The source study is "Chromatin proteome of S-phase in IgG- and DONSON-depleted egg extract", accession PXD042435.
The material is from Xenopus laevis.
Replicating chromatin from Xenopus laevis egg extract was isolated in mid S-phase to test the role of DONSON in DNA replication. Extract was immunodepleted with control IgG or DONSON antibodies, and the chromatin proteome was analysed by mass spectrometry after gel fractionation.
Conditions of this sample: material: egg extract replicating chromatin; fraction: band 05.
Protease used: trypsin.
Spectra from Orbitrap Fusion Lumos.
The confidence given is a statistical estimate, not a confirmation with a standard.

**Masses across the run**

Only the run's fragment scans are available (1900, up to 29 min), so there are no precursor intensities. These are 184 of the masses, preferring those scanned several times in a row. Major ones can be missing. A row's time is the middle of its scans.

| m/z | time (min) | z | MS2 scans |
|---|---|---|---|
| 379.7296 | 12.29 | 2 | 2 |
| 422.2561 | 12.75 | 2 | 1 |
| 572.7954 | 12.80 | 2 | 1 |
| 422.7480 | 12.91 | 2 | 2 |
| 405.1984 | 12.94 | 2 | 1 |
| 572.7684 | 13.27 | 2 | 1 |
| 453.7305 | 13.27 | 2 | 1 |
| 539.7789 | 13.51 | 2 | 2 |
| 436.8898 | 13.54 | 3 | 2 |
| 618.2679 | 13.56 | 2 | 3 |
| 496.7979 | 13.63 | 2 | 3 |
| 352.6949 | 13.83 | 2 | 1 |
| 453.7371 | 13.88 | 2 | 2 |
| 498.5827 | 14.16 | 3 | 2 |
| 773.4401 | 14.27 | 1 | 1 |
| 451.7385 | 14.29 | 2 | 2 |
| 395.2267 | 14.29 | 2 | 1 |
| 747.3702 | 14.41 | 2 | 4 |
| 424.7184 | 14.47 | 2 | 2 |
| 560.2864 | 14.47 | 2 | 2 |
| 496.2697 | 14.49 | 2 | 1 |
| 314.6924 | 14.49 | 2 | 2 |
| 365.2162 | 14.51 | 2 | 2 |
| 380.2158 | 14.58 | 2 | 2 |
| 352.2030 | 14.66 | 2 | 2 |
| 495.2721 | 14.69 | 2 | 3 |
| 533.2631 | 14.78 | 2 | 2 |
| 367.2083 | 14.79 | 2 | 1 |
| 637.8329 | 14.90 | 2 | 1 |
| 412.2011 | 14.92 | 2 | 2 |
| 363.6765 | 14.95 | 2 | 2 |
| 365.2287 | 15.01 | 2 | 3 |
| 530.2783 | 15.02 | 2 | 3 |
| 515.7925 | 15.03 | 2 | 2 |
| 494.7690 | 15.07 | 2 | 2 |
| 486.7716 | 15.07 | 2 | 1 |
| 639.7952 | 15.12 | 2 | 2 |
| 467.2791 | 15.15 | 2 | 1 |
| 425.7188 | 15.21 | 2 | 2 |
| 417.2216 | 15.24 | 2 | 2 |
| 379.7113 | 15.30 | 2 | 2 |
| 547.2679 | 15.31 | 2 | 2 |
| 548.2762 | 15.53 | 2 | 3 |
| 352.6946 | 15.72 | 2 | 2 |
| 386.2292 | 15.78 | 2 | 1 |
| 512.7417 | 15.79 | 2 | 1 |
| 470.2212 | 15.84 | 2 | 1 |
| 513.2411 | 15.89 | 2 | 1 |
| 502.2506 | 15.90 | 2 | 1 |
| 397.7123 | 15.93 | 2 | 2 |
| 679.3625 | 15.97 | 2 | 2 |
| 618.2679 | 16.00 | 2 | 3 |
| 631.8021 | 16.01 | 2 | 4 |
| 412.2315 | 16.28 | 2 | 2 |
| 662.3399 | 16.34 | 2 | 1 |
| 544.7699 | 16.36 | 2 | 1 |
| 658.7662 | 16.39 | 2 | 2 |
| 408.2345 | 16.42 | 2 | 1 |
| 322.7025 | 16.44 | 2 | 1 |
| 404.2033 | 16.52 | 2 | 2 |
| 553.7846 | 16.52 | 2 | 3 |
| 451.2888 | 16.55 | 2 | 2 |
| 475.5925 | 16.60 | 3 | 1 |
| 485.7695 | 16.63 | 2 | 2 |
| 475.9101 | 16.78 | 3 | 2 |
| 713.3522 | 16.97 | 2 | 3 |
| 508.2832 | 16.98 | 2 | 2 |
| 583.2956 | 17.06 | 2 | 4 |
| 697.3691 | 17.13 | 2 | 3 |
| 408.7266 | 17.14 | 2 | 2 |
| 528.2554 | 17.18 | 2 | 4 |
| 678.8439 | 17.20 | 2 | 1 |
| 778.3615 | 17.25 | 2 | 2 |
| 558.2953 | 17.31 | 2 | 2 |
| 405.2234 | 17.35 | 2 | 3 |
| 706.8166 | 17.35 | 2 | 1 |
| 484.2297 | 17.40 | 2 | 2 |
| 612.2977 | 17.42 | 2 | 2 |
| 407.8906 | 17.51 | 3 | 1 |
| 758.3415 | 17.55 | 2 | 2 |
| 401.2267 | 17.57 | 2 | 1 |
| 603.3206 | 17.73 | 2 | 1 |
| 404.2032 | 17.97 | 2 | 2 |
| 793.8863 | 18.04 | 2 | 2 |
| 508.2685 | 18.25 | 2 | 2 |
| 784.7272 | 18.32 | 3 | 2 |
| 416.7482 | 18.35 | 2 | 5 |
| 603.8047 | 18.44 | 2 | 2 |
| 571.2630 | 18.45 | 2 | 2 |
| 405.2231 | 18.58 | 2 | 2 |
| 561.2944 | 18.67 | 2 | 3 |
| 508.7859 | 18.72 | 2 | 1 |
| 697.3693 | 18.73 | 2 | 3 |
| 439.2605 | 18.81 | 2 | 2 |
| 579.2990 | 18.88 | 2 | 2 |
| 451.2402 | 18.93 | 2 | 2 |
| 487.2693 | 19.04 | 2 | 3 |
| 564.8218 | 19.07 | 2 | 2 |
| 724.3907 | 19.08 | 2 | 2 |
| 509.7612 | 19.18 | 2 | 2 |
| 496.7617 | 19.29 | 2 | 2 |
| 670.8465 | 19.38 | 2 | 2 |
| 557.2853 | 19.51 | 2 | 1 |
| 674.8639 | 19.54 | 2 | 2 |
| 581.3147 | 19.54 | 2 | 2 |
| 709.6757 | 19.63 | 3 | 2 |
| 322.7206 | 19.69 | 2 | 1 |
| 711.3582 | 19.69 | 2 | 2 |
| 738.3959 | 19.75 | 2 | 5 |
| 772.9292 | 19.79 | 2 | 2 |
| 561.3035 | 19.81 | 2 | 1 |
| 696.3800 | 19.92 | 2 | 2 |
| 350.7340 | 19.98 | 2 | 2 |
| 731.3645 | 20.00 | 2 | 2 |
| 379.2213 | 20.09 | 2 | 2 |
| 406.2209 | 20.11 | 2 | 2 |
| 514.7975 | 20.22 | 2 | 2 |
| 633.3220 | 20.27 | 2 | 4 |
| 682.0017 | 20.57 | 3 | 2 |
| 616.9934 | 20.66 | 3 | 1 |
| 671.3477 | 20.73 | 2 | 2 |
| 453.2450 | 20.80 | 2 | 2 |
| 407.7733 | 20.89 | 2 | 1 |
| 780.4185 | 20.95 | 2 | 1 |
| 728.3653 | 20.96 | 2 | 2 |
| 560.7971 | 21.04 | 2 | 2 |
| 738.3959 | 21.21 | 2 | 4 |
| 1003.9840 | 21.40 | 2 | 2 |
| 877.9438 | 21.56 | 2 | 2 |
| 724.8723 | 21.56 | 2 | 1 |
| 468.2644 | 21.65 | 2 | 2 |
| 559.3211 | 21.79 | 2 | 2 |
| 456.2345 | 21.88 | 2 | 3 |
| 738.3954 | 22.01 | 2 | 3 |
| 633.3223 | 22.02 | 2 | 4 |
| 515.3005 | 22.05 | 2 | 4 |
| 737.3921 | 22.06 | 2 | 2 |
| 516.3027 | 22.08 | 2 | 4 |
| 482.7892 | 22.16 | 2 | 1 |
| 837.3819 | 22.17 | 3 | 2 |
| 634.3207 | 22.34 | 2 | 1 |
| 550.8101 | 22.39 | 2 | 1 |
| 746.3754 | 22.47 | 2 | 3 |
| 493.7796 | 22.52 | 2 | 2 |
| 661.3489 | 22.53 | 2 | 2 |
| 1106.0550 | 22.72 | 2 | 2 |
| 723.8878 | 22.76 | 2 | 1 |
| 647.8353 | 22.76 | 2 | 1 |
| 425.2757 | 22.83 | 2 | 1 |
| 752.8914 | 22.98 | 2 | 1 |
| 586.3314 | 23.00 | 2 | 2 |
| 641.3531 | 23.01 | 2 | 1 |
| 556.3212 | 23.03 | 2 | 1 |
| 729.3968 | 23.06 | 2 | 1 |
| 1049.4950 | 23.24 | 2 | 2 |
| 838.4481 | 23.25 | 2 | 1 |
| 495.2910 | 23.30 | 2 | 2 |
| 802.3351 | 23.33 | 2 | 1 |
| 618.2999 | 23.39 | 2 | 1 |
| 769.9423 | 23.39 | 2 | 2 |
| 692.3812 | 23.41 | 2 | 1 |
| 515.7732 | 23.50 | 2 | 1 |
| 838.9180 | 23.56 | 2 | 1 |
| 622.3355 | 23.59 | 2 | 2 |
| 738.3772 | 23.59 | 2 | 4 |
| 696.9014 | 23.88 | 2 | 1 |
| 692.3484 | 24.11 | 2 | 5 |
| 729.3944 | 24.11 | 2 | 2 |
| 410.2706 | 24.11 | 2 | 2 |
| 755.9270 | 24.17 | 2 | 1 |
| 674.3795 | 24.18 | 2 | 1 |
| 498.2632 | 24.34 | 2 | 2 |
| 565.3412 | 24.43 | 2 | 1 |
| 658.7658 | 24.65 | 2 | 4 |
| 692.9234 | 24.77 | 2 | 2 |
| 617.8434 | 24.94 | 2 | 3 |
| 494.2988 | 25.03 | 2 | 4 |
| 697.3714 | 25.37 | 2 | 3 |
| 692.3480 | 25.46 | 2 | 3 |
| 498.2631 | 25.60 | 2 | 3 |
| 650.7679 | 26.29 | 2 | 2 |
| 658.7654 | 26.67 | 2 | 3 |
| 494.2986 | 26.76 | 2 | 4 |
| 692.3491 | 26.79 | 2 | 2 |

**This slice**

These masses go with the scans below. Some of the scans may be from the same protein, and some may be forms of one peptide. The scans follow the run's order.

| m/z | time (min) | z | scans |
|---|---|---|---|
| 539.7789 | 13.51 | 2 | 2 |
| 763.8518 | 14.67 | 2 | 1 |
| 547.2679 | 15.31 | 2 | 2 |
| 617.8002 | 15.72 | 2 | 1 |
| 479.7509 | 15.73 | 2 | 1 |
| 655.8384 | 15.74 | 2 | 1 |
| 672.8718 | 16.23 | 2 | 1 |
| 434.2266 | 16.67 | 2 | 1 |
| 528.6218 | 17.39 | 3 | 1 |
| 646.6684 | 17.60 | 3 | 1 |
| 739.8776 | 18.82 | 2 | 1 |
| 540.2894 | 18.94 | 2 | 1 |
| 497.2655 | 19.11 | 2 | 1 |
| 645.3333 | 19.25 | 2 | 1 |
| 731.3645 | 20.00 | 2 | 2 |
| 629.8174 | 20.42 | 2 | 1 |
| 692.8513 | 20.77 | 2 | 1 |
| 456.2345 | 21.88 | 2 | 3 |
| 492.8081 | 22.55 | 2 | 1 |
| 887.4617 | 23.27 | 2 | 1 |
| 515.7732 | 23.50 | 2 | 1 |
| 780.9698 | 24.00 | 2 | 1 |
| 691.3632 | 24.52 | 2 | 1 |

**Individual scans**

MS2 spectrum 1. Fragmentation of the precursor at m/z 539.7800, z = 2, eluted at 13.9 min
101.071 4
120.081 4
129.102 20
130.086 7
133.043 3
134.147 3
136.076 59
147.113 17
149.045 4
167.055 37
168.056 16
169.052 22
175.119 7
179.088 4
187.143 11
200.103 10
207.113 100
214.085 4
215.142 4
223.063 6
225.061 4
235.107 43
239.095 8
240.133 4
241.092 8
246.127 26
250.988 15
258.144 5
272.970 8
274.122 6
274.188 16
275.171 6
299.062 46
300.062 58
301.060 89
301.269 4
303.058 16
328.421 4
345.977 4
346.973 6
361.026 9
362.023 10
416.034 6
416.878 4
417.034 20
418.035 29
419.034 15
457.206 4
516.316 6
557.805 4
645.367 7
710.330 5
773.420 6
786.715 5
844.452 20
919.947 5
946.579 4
Top hit: AYAQEQLQK
Est. probability: 0.99
From: DNA polymerase alpha catalytic subunit (pola1, Q9DE46)
Explained peaks: y1 = 147.113 | y2 = 275.171 | y4 = 516.316 | y5 = 645.367 | y6 = 773.420 | y7 = 844.452 | b2 = 235.107 | y1-H2O = 129.102 | y1-NH3 = 130.086 | y2-NH3 = 258.144 | a2 = 207.113 | internal AQEQ = 457.206 | Q immonium = 101.071 | Y immonium = 136.076

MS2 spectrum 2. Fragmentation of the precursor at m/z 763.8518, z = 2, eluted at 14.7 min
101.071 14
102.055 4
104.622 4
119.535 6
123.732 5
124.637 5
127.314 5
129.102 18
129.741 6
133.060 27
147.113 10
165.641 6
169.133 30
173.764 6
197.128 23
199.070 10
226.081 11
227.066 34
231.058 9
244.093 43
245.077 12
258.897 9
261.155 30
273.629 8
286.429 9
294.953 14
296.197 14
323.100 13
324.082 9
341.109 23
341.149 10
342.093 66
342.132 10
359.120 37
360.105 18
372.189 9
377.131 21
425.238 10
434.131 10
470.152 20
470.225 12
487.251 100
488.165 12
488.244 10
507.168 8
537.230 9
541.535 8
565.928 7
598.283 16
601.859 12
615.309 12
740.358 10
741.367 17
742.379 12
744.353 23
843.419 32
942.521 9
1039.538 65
Top hit: EDDQPVVEQPENK
Est. probability: 0.99
From: Zinc finger MYM-type protein 3 (zmym3.L, A0A1L8F6Y9)
Explained peaks: y1 = 147.113 | y2 = 261.155 | y4 = 487.251 | y5 = 615.309 | y6 = 744.353 | y7 = 843.419 | y9 = 1039.538 | b2 = 245.077 | b3 = 360.105 | b4 = 488.165 | y1-H2O = 129.102 | y3-H2O = 372.189 | y4-NH3 = 470.225 | y5-NH3 = 598.283 | b2-H2O = 227.066 | b3-H2O = 342.093 | b4-H2O = 470.152 | a1 = 102.055 | internal PV-CO = 169.133 | internal PV = 197.128 | internal DQ = 244.093 | internal PVV = 296.197 | internal DDQ = 359.120 | internal PVVE = 425.238 | Q immonium = 101.071

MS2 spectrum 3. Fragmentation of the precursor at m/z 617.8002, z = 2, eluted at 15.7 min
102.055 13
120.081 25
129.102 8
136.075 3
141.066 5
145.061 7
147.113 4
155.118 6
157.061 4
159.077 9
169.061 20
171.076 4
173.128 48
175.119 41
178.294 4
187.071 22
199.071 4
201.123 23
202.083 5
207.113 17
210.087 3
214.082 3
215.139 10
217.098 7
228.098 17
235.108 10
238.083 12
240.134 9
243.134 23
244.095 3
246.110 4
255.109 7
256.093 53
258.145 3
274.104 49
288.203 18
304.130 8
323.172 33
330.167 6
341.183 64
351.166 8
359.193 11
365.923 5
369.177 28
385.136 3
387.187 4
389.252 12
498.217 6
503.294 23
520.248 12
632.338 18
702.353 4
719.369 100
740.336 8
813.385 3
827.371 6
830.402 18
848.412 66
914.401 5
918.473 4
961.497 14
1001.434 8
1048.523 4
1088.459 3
Top hit: EGSLESENTLR
Est. probability: 0.99
From: Cingulin (cgn, Q9PTD7)
Explained peaks: y1 = 175.119 | y2 = 288.203 | y3 = 389.252 | y4 = 503.294 | y5 = 632.338 | y6 = 719.369 | y7 = 848.412 | y8 = 961.497 | y9 = 1048.523 | b2 = 187.071 | b3 = 274.104 | b4 = 387.187 | y7-H2O = 830.402 | b2-H2O = 169.061 | b3-H2O = 256.093 | b4-H2O = 369.177 | b5-H2O = 498.217 | a1 = 102.055 | a2 = 159.077 | a3 = 246.110 | a4 = 359.193 | internal GS = 145.061 | internal SL-CO = 173.128 | internal SL = 201.123 | internal TL = 215.139 | internal GSL-H2O = 240.134 | internal LE = 243.134 | internal EN = 244.095 | internal GSL = 258.145 | internal SLE = 330.167

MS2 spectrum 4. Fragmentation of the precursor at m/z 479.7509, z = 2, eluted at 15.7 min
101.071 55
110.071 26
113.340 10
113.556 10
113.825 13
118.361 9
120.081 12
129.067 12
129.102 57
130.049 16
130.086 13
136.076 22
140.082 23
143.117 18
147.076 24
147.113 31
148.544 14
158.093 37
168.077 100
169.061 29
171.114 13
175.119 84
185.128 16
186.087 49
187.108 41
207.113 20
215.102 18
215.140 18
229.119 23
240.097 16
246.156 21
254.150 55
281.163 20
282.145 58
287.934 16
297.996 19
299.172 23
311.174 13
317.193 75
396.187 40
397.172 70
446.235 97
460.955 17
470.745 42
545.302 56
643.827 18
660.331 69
Top hit: QGIDVEAAR
Est. probability: 0.99
From: Protein phosphatase 1 regulatory subunit (ppp1r12a.S, A0A8J1MRS4)
Explained peaks: y1 = 175.119 | y2 = 246.156 | y3 = 317.193 | y4 = 446.235 | y5 = 545.302 | y6 = 660.331 | b2 = 186.087 | b3 = 299.172 | b2-H2O = 168.077 | b2-NH3 = 169.061 | b3-H2O = 281.163 | b3-NH3 = 282.145 | b4-H2O = 396.187 | b4-NH3 = 397.172 | a1 = 101.071 | a2 = 158.093 | precursor-H2O++ = 470.745 | internal GI-CO = 143.117 | internal GI = 171.114 | internal DV-CO = 187.108 | internal DV = 215.102 | internal ID = 229.119

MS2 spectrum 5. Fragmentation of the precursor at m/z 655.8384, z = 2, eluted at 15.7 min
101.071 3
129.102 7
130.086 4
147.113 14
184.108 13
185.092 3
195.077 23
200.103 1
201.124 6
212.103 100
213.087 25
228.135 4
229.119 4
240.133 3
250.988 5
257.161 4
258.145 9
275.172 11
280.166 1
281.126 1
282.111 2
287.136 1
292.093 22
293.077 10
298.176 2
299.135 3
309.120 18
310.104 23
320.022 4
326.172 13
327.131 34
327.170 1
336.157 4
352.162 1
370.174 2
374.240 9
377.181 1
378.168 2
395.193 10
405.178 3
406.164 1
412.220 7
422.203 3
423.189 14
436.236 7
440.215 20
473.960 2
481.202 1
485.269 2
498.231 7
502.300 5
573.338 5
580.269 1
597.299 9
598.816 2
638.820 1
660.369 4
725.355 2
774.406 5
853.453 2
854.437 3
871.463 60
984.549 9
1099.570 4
Top hit: NPDLPNSAQVQK
Est. probability: 0.99
From: Imitation switch ISWI (ISWI, Q9DF71)
Explained peaks: y1 = 147.113 | y2 = 275.172 | y3 = 374.240 | y4 = 502.300 | y5 = 573.338 | y6 = 660.369 | y7 = 774.406 | y8 = 871.463 | y8++ = 436.236 | y9 = 984.549 | y10 = 1099.570 | y11++ = 598.816 | b2 = 212.103 | b3 = 327.131 | b4 = 440.215 | y1-H2O = 129.102 | y1-NH3 = 130.086 | y2-H2O = 257.161 | y2-NH3 = 258.145 | y4-NH3 = 485.269 | y8-H2O = 853.453 | y8-NH3 = 854.437 | b2-NH3 = 195.077 | b3-H2O = 309.120 | b3-NH3 = 310.104 | b4-H2O = 422.203 | b4-NH3 = 423.189 | a2 = 184.108 | a3 = 299.135 | a4 = 412.220 | internal PD-CO = 185.092 | internal AQ = 200.103 | internal DL-CO = 201.124 | internal PD = 213.087 | internal QV = 228.135 | internal DL = 229.119 | internal SAQ = 287.136 | internal PDL = 326.172 | internal PNSA = 370.174 | internal PNSAQ = 498.231 | internal PNSAQV = 597.299 | Q immonium = 101.071

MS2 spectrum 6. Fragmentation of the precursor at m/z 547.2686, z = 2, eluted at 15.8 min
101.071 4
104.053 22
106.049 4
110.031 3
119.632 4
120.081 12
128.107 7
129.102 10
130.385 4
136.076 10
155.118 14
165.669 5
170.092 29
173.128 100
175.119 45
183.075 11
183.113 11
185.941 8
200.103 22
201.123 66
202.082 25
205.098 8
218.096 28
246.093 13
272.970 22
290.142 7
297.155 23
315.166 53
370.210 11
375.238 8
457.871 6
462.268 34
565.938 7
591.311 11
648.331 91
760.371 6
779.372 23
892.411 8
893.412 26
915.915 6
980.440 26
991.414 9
Top hit: LSNMGESSLR
Est. probability: 0.99
From: Imitation switch ISWI (ISWI, Q9DF71)
Explained peaks: y1 = 175.119 | y3 = 375.238 | y4 = 462.268 | y5 = 591.311 | y6 = 648.331 | y7 = 779.372 | y8 = 893.412 | y9 = 980.440 | b2 = 201.123 | b3 = 315.166 | b2-H2O = 183.113 | b3-H2O = 297.155 | a2 = 173.128 | internal SN = 202.082 | internal NM-CO = 218.096 | internal NM = 246.093 | M immonium = 104.053

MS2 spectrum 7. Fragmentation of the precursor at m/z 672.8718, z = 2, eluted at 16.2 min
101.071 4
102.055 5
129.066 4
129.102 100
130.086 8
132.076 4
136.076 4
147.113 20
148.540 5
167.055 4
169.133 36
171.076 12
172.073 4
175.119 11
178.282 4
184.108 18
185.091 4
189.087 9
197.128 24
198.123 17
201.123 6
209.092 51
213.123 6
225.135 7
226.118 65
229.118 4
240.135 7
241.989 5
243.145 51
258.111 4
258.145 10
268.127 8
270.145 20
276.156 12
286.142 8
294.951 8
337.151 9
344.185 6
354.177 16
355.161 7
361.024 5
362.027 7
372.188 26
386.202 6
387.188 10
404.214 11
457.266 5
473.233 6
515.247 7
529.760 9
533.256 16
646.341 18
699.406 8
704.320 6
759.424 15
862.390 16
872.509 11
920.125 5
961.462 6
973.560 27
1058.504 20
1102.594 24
Top hit: NKETLIIEQEK
Est. probability: 0.99
From: Protein phosphatase 1 regulatory subunit (ppp1r12a.S, A0A8J1MRS4)
Explained peaks: y1 = 147.113 | y2 = 276.156 | y3 = 404.214 | y4 = 533.256 | y5 = 646.341 | y6 = 759.424 | y7 = 872.509 | y8 = 973.560 | y9 = 1102.594 | b2 = 243.145 | b3 = 372.188 | b4 = 473.233 | b6 = 699.406 | y1-H2O = 129.102 | y1-NH3 = 130.086 | y2-H2O = 258.145 | y3-H2O = 386.202 | y3-NH3 = 387.188 | y4-H2O = 515.247 | b2-H2O = 225.135 | b2-NH3 = 226.118 | b3-H2O = 354.177 | b3-NH3 = 355.161 | internal EQ = 258.111 | internal ETLI = 457.266 | Q immonium = 101.071 | E immonium = 102.055

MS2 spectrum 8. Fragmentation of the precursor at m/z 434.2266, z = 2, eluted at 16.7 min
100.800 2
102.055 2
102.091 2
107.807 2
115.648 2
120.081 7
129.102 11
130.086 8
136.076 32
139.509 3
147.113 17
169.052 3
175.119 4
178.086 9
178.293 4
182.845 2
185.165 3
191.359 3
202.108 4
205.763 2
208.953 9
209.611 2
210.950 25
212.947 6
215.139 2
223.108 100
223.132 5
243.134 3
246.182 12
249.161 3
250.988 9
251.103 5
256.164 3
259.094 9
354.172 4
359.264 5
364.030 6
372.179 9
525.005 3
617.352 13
Top hit: SYEELVK
Est. probability: 0.85
Runners-up: anything else, probability 0.15
From: Cingulin (cgn, Q9PTD7)
Explained peaks: y1 = 147.113 | y2 = 246.182 | y3 = 359.264 | y5 = 617.352 | b2 = 251.103 | y1-H2O = 129.102 | y1-NH3 = 130.086 | a2 = 223.108 | internal EL-CO = 215.139 | internal EL = 243.134 | internal EE = 259.094 | internal EEL = 372.179 | E immonium = 102.055 | Y immonium = 136.076

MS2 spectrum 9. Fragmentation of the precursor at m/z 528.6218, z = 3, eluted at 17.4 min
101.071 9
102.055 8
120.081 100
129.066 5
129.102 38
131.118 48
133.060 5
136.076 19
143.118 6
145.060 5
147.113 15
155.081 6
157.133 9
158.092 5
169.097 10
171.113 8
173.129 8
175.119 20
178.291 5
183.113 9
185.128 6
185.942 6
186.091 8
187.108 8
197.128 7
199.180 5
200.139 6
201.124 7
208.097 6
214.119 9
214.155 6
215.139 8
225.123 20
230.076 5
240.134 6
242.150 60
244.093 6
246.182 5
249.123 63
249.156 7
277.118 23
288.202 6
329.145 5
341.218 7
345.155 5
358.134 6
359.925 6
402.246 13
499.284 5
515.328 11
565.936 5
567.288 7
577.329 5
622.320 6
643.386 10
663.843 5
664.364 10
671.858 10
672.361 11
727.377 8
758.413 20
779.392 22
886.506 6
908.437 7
Top hit: LQVNDQKDQLNLR
Est. probability: 0.99
From: Cingulin (cgn, Q9PTD7)
Explained peaks: y1 = 175.119 | y2 = 288.202 | y3 = 402.246 | y4 = 515.328 | y5 = 643.386 | y6 = 758.413 | y7 = 886.506 | y10++ = 622.320 | y11++ = 671.858 | b2 = 242.150 | b3 = 341.218 | y1-NH3 = 158.092 | y12-NH3++ = 727.377 | b2-NH3 = 225.123 | a2 = 214.155 | internal VND = 329.145 | internal NDQ = 358.134 | Q immonium = 101.071 | y11++ iso1 = 672.361

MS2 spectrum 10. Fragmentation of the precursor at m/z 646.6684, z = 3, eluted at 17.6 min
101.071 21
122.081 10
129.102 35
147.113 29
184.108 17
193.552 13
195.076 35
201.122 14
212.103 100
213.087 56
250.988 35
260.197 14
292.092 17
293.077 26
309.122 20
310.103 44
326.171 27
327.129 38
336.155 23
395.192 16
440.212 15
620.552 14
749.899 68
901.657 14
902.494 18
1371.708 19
Compared with scan 5, this peptide measures about 627.32 Da heavier. Recurring here: that scan's b2, b3, b4 and y1. Moved by the same mass, divided by the ion's charge: scan 5's y2 to 902.494 (y7 here), y8++ to 749.899 (y13++ here).
Top hit: NPDLPNSAQVQKEEQLK
Est. probability: 0.90
From: Imitation switch ISWI (ISWI, Q9DF71)
Explained peaks: y1 = 147.113 | y2 = 260.197 | y7 = 902.494 | y13++ = 749.899 | b2 = 212.103 | b3 = 327.129 | b4 = 440.212 | y1-H2O = 129.102 | b2-NH3 = 195.076 | b3-H2O = 309.122 | b3-NH3 = 310.103 | a2 = 184.108 | internal PD = 213.087 | internal PDL = 326.171 | Q immonium = 101.071

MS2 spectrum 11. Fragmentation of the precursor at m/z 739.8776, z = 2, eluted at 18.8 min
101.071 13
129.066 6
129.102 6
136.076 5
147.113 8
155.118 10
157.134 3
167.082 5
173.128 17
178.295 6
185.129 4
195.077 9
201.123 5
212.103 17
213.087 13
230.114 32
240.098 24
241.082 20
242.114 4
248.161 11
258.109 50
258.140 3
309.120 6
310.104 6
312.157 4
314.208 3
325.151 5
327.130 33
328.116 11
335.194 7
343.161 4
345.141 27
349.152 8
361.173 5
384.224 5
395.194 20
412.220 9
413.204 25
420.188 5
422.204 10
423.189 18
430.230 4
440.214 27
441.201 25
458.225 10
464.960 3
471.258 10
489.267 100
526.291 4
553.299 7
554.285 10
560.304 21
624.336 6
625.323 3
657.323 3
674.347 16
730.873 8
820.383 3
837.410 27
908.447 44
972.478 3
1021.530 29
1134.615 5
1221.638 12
Top hit: QESIIAYNAPGSTK
Est. probability: 0.99
From: Imitation switch ISWI (ISWI, Q9DF71)
Explained peaks: y1 = 147.113 | y2 = 248.161 | y3 = 335.194 | y5 = 489.267 | y6 = 560.304 | y7 = 674.347 | y8 = 837.410 | y9 = 908.447 | y10 = 1021.530 | y11 = 1134.615 | y12 = 1221.638 | b2 = 258.109 | b3 = 345.141 | b4 = 458.225 | y1-H2O = 129.102 | y5-H2O = 471.258 | y7-NH3 = 657.323 | y8-NH3 = 820.383 | b2-H2O = 240.098 | b2-NH3 = 241.082 | b3-H2O = 327.130 | b3-NH3 = 328.116 | b4-H2O = 440.214 | b4-NH3 = 441.201 | b5-H2O = 553.299 | b5-NH3 = 554.285 | b6-H2O = 624.336 | b6-NH3 = 625.323 | b9-H2O = 972.478 | a1 = 101.071 | a2 = 230.114 | a4 = 430.230 | precursor-H2O++ = 730.873 | internal IA-CO = 157.134 | internal SI-CO = 173.128 | internal IA = 185.129 | internal SI = 201.123 | internal PGS = 242.114 | internal SII = 314.208 | internal PGST = 343.161 | internal AYN = 349.152 | internal AYNA = 420.188 | Y immonium = 136.076

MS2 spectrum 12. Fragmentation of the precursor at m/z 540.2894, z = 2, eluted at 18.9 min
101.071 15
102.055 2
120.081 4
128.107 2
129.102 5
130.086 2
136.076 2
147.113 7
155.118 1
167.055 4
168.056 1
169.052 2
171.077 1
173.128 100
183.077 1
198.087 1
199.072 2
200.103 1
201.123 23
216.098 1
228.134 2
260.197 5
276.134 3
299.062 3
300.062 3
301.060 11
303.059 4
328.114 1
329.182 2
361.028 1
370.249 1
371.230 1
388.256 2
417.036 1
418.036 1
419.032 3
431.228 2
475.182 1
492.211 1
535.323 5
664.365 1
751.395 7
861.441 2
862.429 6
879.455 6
Top hit: TVQSEFQLK
Est. probability: 0.99
From: Cingulin (cgn, Q9PTD7)
Explained peaks: y1 = 147.113 | y2 = 260.197 | y3 = 388.256 | y4 = 535.323 | y5 = 664.365 | y6 = 751.395 | y7 = 879.455 | b2 = 201.123 | b3 = 329.182 | y1-H2O = 129.102 | y1-NH3 = 130.086 | y3-NH3 = 371.230 | y7-H2O = 861.441 | y7-NH3 = 862.429 | y7-H2O++ = 431.228 | a2 = 173.128 | internal QS-H2O = 198.087 | internal QS = 216.098 | internal VQ = 228.134 | internal FQ = 276.134 | internal QSEF = 492.211 | Q immonium = 101.071 | E immonium = 102.055 | F immonium = 120.081

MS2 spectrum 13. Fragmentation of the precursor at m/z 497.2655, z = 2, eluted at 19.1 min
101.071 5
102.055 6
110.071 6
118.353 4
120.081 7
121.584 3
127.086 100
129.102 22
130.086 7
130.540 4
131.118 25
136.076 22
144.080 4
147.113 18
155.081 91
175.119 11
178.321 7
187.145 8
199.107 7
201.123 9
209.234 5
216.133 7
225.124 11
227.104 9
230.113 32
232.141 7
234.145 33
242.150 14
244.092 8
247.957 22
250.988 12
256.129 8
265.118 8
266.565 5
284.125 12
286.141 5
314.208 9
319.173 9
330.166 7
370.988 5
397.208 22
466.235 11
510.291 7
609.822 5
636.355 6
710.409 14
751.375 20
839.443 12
Top hit: GPESLLYSK
Est. probability: 0.99
From: Zinc finger MYM-type protein 3 (zmym3.L, A0A1L8F6Y9)
Explained peaks: y1 = 147.113 | y2 = 234.145 | y3 = 397.208 | y4 = 510.291 | y6 = 710.409 | y7 = 839.443 | b2 = 155.081 | b3 = 284.125 | y1-H2O = 129.102 | y1-NH3 = 130.086 | y2-H2O = 216.133 | a2 = 127.086 | a3 = 256.129 | internal PE-CO = 199.107 | internal SL = 201.123 | internal PE = 227.104 | internal SLL = 314.208 | internal ESL = 330.166 | E immonium = 102.055 | Y immonium = 136.076

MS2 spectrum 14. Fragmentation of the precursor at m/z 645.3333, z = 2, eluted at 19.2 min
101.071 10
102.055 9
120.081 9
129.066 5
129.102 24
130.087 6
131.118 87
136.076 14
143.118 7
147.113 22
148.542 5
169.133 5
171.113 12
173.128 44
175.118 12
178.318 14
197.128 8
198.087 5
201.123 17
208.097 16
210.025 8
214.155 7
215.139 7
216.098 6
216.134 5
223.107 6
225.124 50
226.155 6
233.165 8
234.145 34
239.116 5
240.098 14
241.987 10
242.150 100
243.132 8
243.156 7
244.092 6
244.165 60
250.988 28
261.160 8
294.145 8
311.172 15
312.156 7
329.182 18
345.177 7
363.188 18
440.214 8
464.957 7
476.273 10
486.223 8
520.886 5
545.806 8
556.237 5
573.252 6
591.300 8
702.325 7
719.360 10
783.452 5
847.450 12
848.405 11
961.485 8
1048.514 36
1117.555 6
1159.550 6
Top hit: LQSLEQDIESK
Est. probability: 0.99
From: Cingulin (cgn, Q9PTD7)
Explained peaks: y1 = 147.113 | y2 = 234.145 | y3 = 363.188 | y4 = 476.273 | y5 = 591.300 | y6 = 719.360 | y7 = 848.405 | y8 = 961.485 | y9 = 1048.514 | b2 = 242.150 | b3 = 329.182 | y1-H2O = 129.102 | y1-NH3 = 130.087 | y2-H2O = 216.134 | y3-H2O = 345.177 | y6-NH3 = 702.325 | y10-NH3 = 1159.550 | b2-NH3 = 225.124 | b3-H2O = 311.172 | b3-NH3 = 312.156 | a2 = 214.155 | internal SL-CO = 173.128 | internal QS-H2O = 198.087 | internal SL = 201.123 | internal LE-CO = 215.139 | internal QS = 216.098 | internal LE = 243.132 | internal QD = 244.092 | internal LEQD = 486.223 | Q immonium = 101.071 | E immonium = 102.055

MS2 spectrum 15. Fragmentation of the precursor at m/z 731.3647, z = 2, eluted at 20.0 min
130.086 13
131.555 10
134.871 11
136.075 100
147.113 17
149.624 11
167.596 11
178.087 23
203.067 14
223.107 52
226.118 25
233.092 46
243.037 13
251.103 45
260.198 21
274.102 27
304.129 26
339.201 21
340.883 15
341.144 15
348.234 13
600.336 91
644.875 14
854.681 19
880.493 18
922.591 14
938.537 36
Top hit: YSADSPQLPQDLK
Est. probability: 0.90
From: DNA polymerase alpha catalytic subunit (pola1, Q9DE46)
Explained peaks: y1 = 147.113 | y2 = 260.198 | y5 = 600.336 | y8 = 938.537 | b2 = 251.103 | y1-NH3 = 130.086 | b2-H2O = 233.092 | b3-H2O = 304.129 | a2 = 223.107 | internal DS = 203.067 | internal PQ = 226.118 | internal SAD = 274.102 | internal PQL = 339.201 | internal PQD = 341.144 | Y immonium = 136.075

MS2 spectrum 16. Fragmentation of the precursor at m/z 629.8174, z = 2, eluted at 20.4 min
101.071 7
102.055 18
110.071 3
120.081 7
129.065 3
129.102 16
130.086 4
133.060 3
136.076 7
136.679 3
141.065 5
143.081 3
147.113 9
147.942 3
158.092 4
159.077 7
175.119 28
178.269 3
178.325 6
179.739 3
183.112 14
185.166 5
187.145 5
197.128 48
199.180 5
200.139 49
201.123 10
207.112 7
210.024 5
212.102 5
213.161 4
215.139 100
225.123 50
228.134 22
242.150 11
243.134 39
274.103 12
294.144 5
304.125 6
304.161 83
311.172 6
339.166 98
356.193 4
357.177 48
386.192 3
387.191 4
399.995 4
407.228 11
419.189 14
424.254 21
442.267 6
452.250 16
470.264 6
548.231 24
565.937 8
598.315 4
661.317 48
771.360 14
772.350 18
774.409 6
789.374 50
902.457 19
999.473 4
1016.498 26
Top hit: ELNIQLEDER
Est. probability: 0.99
From: Cingulin (cgn, Q9PTD7)
Explained peaks: y1 = 175.119 | y2 = 304.161 | y3 = 419.189 | y4 = 548.231 | y5 = 661.317 | y6 = 789.374 | y7 = 902.457 | y8 = 1016.498 | b2 = 243.134 | b3 = 357.177 | b4 = 470.264 | b5 = 598.315 | y1-NH3 = 158.092 | y6-H2O = 771.360 | y6-NH3 = 772.350 | y8-NH3 = 999.473 | b2-H2O = 225.123 | b3-H2O = 339.166 | b4-H2O = 452.250 | a1 = 102.055 | a2 = 215.139 | a4 = 442.267 | internal LN-CO = 200.139 | internal LN = 228.134 | internal IQ = 242.150 | internal NIQ = 356.193 | Q immonium = 101.071

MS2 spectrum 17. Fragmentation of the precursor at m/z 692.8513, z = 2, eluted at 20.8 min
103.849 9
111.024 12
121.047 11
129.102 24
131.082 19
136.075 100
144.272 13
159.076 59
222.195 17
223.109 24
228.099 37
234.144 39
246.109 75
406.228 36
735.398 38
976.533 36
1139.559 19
Top hit: TGSYGALSEITASK
Est. probability: 0.90
From: Protein phosphatase 1 regulatory subunit (ppp1r12a.S, A0A8J1MRS4)
Explained peaks: y2 = 234.144 | y4 = 406.228 | y7 = 735.398 | y10 = 976.533 | b2 = 159.076 | b3 = 246.109 | y1-H2O = 129.102 | b3-H2O = 228.099 | a2 = 131.082 | Y immonium = 136.075

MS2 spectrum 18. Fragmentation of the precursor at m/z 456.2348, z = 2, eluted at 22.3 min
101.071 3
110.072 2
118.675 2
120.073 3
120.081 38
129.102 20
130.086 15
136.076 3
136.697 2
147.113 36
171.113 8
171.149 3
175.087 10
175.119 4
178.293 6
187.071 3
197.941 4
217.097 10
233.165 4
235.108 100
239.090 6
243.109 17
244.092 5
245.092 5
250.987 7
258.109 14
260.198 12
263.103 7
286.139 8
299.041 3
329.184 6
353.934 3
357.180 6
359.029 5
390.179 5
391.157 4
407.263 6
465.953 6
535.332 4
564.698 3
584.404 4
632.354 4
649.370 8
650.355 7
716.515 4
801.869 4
Top hit: DFNQFIK
Est. probability: 0.85
Runners-up: anything else, probability 0.15
From: Imitation switch ISWI (ISWI, Q9DF71)
Explained peaks: y1 = 147.113 | y2 = 260.198 | y3 = 407.263 | y4 = 535.332 | y5 = 649.370 | b2 = 263.103 | y1-H2O = 129.102 | y1-NH3 = 130.086 | b2-H2O = 245.092 | a2 = 235.108 | internal NQ = 243.109 | internal FNQ = 390.179 | Q immonium = 101.071 | F immonium = 120.081

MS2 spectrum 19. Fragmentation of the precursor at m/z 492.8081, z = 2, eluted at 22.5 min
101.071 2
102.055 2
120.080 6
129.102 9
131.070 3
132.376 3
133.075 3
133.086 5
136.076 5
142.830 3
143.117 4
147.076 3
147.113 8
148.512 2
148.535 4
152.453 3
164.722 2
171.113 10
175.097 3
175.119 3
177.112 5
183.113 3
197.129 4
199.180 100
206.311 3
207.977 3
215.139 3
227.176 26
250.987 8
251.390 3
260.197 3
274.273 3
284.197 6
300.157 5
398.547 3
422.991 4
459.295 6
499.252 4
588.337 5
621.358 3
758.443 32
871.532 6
Top hit: ILGLEAQLK
Est. probability: 0.99
From: Cingulin (cgn, Q9PTD7)
Explained peaks: y1 = 147.113 | y2 = 260.197 | y4 = 459.295 | y5 = 588.337 | y7 = 758.443 | y8 = 871.532 | b2 = 227.176 | b3 = 284.197 | y1-H2O = 129.102 | a2 = 199.180 | internal LG-CO = 143.117 | internal LG = 171.113 | internal GLE = 300.157 | Q immonium = 101.071 | E immonium = 102.055

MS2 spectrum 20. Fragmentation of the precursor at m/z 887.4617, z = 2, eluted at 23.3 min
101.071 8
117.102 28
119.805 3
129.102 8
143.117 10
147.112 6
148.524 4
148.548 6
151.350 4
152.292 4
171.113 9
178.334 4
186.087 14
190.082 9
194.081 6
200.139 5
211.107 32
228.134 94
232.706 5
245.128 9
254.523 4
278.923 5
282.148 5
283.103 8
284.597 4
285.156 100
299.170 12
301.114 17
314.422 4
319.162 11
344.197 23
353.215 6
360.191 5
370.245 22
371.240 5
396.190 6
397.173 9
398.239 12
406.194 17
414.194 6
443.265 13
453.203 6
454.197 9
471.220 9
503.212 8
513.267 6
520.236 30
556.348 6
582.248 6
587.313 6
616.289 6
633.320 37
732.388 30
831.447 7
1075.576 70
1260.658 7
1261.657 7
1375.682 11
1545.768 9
Top hit: VQGIDGQPFVVLNSGDK with an M+1 precursor
Est. probability: 0.99
From: Cingulin (cgn, Q9PTD7)
Explained peaks: y1 = 147.112 | y3 = 319.162 | y4 = 406.194 | y5 = 520.236 | y6 = 633.320 | y7 = 732.388 | y10 = 1075.576 | y12 = 1260.658 | y13 = 1375.682 | b2 = 228.134 | b3 = 285.156 | b4 = 398.239 | b5 = 513.267 | y1-H2O = 129.102 | y5-NH3 = 503.212 | y6-NH3 = 616.289 | b2-NH3 = 211.107 | a2 = 200.139 | a4 = 370.245 | internal GI-CO = 143.117 | internal GI = 171.113 | internal QG = 186.087 | internal PF = 245.128 | internal QGI = 299.170 | internal DGQ = 301.114 | internal PFV = 344.197 | internal PFVV = 443.265 | internal PFVVL = 556.348 | Q immonium = 101.071 | y12 iso1 = 1261.657

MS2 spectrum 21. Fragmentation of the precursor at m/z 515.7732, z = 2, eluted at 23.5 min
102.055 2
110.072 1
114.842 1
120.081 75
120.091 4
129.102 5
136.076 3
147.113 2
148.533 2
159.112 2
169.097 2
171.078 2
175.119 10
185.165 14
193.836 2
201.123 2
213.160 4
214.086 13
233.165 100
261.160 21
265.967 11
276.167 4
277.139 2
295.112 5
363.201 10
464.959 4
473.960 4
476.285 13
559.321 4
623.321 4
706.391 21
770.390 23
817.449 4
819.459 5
Top hit: FLFM(ox)LSTR
Est. probability: 0.50
Runners-up: FIFM(ox)LSTR, probability 0.50
Leucine and isoleucine cannot be told apart here.
From: Imitation switch ISWI (ISWI, Q9DF71)
Explained peaks (top candidate): y1 = 175.119 | y2 = 276.167 | y3 = 363.201 | y4 = 476.285 | y5 = 623.321 | y6 = 770.390 | b2 = 261.160 | y5-CH4SO = 559.321 | y6-CH4SO = 706.391 | a2 = 233.165 | internal LS = 201.123 | internal FM(ox) = 295.112 | F immonium = 120.081

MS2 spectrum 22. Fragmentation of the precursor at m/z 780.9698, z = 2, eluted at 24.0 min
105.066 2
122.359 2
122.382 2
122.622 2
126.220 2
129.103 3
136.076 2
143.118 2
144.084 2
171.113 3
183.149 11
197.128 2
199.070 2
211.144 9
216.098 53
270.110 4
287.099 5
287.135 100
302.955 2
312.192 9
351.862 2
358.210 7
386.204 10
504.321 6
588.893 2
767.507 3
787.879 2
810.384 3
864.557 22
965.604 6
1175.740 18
Top hit: SQAVPITPPPVITLK
Est. probability: 0.90
From: DNA polymerase alpha catalytic subunit (pola1, Q9DE46)
Explained peaks: y7 = 767.507 | y8 = 864.557 | y9 = 965.604 | y11 = 1175.740 | b2 = 216.098 | b3 = 287.135 | b4 = 386.204 | y1-H2O = 129.103 | b2-NH3 = 199.070 | b3-NH3 = 270.110 | a4 = 358.210 | internal AV-CO = 143.118 | internal AV = 171.113 | internal PI-CO = 183.149 | internal VP = 197.128 | internal PI = 211.144 | internal PIT = 312.192 | internal PPPVI = 504.321

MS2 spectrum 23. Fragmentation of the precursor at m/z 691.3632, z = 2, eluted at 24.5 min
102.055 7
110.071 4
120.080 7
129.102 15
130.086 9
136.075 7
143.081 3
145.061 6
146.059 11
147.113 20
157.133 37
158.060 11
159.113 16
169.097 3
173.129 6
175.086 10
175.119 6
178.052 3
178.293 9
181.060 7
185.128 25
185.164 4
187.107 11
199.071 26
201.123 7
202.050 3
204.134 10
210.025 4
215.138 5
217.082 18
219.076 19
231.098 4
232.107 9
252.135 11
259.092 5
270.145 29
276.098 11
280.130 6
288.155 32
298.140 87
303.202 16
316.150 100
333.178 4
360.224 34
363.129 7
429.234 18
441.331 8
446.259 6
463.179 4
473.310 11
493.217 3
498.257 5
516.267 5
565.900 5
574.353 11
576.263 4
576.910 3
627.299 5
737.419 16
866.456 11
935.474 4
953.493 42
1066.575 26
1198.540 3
Top hit: (ac)-SSVLSEYTIGGVK
Est. probability: 0.99
From: Fanconi anemia group J protein homolog (brip1.L, A0A8J1M587)
Explained peaks: y1 = 147.113 | y3 = 303.202 | y4 = 360.224 | y5 = 473.310 | y6 = 574.353 | y7 = 737.419 | y8 = 866.456 | y9 = 953.493 | y10 = 1066.575 | b2 = 217.082 | b3 = 316.150 | b4 = 429.234 | b5 = 516.267 | y1-H2O = 129.102 | y1-NH3 = 130.086 | y9-H2O = 935.474 | b2-H2O = 199.071 | b3-H2O = 298.140 | b5-H2O = 498.257 | b6-H2O = 627.299 | a1 = 102.055 | a3 = 288.155 | internal SV-CO = 159.113 | internal SV-H2O = 169.097 | internal LS-CO = 173.129 | internal SV = 187.107 | internal LS = 201.123 | internal TI = 215.138 | Y immonium = 136.075

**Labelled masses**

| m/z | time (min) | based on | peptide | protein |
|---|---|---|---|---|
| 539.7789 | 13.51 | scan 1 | AYAQEQLQK | pola1 |
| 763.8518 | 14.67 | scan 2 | EDDQPVVEQPENK | zmym3.L |
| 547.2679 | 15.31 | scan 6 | LSNMGESSLR | ISWI |
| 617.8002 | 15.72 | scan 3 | EGSLESENTLR | cgn |
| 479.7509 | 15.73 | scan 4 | QGIDVEAAR | ppp1r12a.S |
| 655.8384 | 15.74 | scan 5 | NPDLPNSAQVQK | ISWI |
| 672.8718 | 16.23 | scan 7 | NKETLIIEQEK | ppp1r12a.S |
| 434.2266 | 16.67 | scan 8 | SYEELVK | cgn |
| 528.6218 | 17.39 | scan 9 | LQVNDQKDQLNLR | cgn |
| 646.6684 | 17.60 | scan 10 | NPDLPNSAQVQKEEQLK | ISWI |
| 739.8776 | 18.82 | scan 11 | QESIIAYNAPGSTK | ISWI |
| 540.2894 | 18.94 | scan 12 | TVQSEFQLK | cgn |
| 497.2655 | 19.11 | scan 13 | GPESLLYSK | zmym3.L |
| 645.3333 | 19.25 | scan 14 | LQSLEQDIESK | cgn |
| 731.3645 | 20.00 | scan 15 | YSADSPQLPQDLK | pola1 |
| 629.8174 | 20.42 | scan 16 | ELNIQLEDER | cgn |
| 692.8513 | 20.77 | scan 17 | TGSYGALSEITASK | ppp1r12a.S |
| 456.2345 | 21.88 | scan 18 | DFNQFIK | ISWI |
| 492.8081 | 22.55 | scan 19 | ILGLEAQLK | cgn |
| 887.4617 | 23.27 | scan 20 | VQGIDGQPFVVLNSGDK with an M+1 precursor | cgn |
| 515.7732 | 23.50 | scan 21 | FLFM(ox)LSTR (I or L uncertain) | ISWI |
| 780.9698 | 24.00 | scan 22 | SQAVPITPPPVITLK | pola1 |
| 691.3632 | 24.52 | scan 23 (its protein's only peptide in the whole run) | (ac)-SSVLSEYTIGGVK | brip1.L (rests on one peptide) |

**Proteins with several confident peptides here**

- Scans 1, 15 and 22: 3 peptides of DNA polymerase alpha catalytic subunit (pola1, Q9DE46). These scans cover residues 157-171, 457-469 and 1188-1196 of its 1458 residues.
- Scans 2 and 13: 2 peptides of Zinc finger MYM-type protein 3 (zmym3.L, A0A1L8F6Y9). These scans cover residues 710-718 and 1212-1224 of its 1307 residues.
- Scans 3, 8, 9, 12, 14, 16, 19 and 20: 8 peptides of Cingulin (cgn, Q9PTD7). These scans cover residues 50-66, 373-381, 408-418, 866-872, 909-917, 1113-1123 and 1254-1276 of its 1368 residues.
- Scans 4, 7 and 17: 3 peptides of Protein phosphatase 1 regulatory subunit (ppp1r12a.S, A0A8J1MRS4). These scans cover residues 162-170, 318-328 and 479-492 of its 1061 residues.
- Scans 5, 6, 10, 11, 18 and 21: 6 peptides of Imitation switch ISWI (ISWI, Q9DF71). These scans cover residues 532-553, 685-694, 796-812 and 842-848 of its 1046 residues.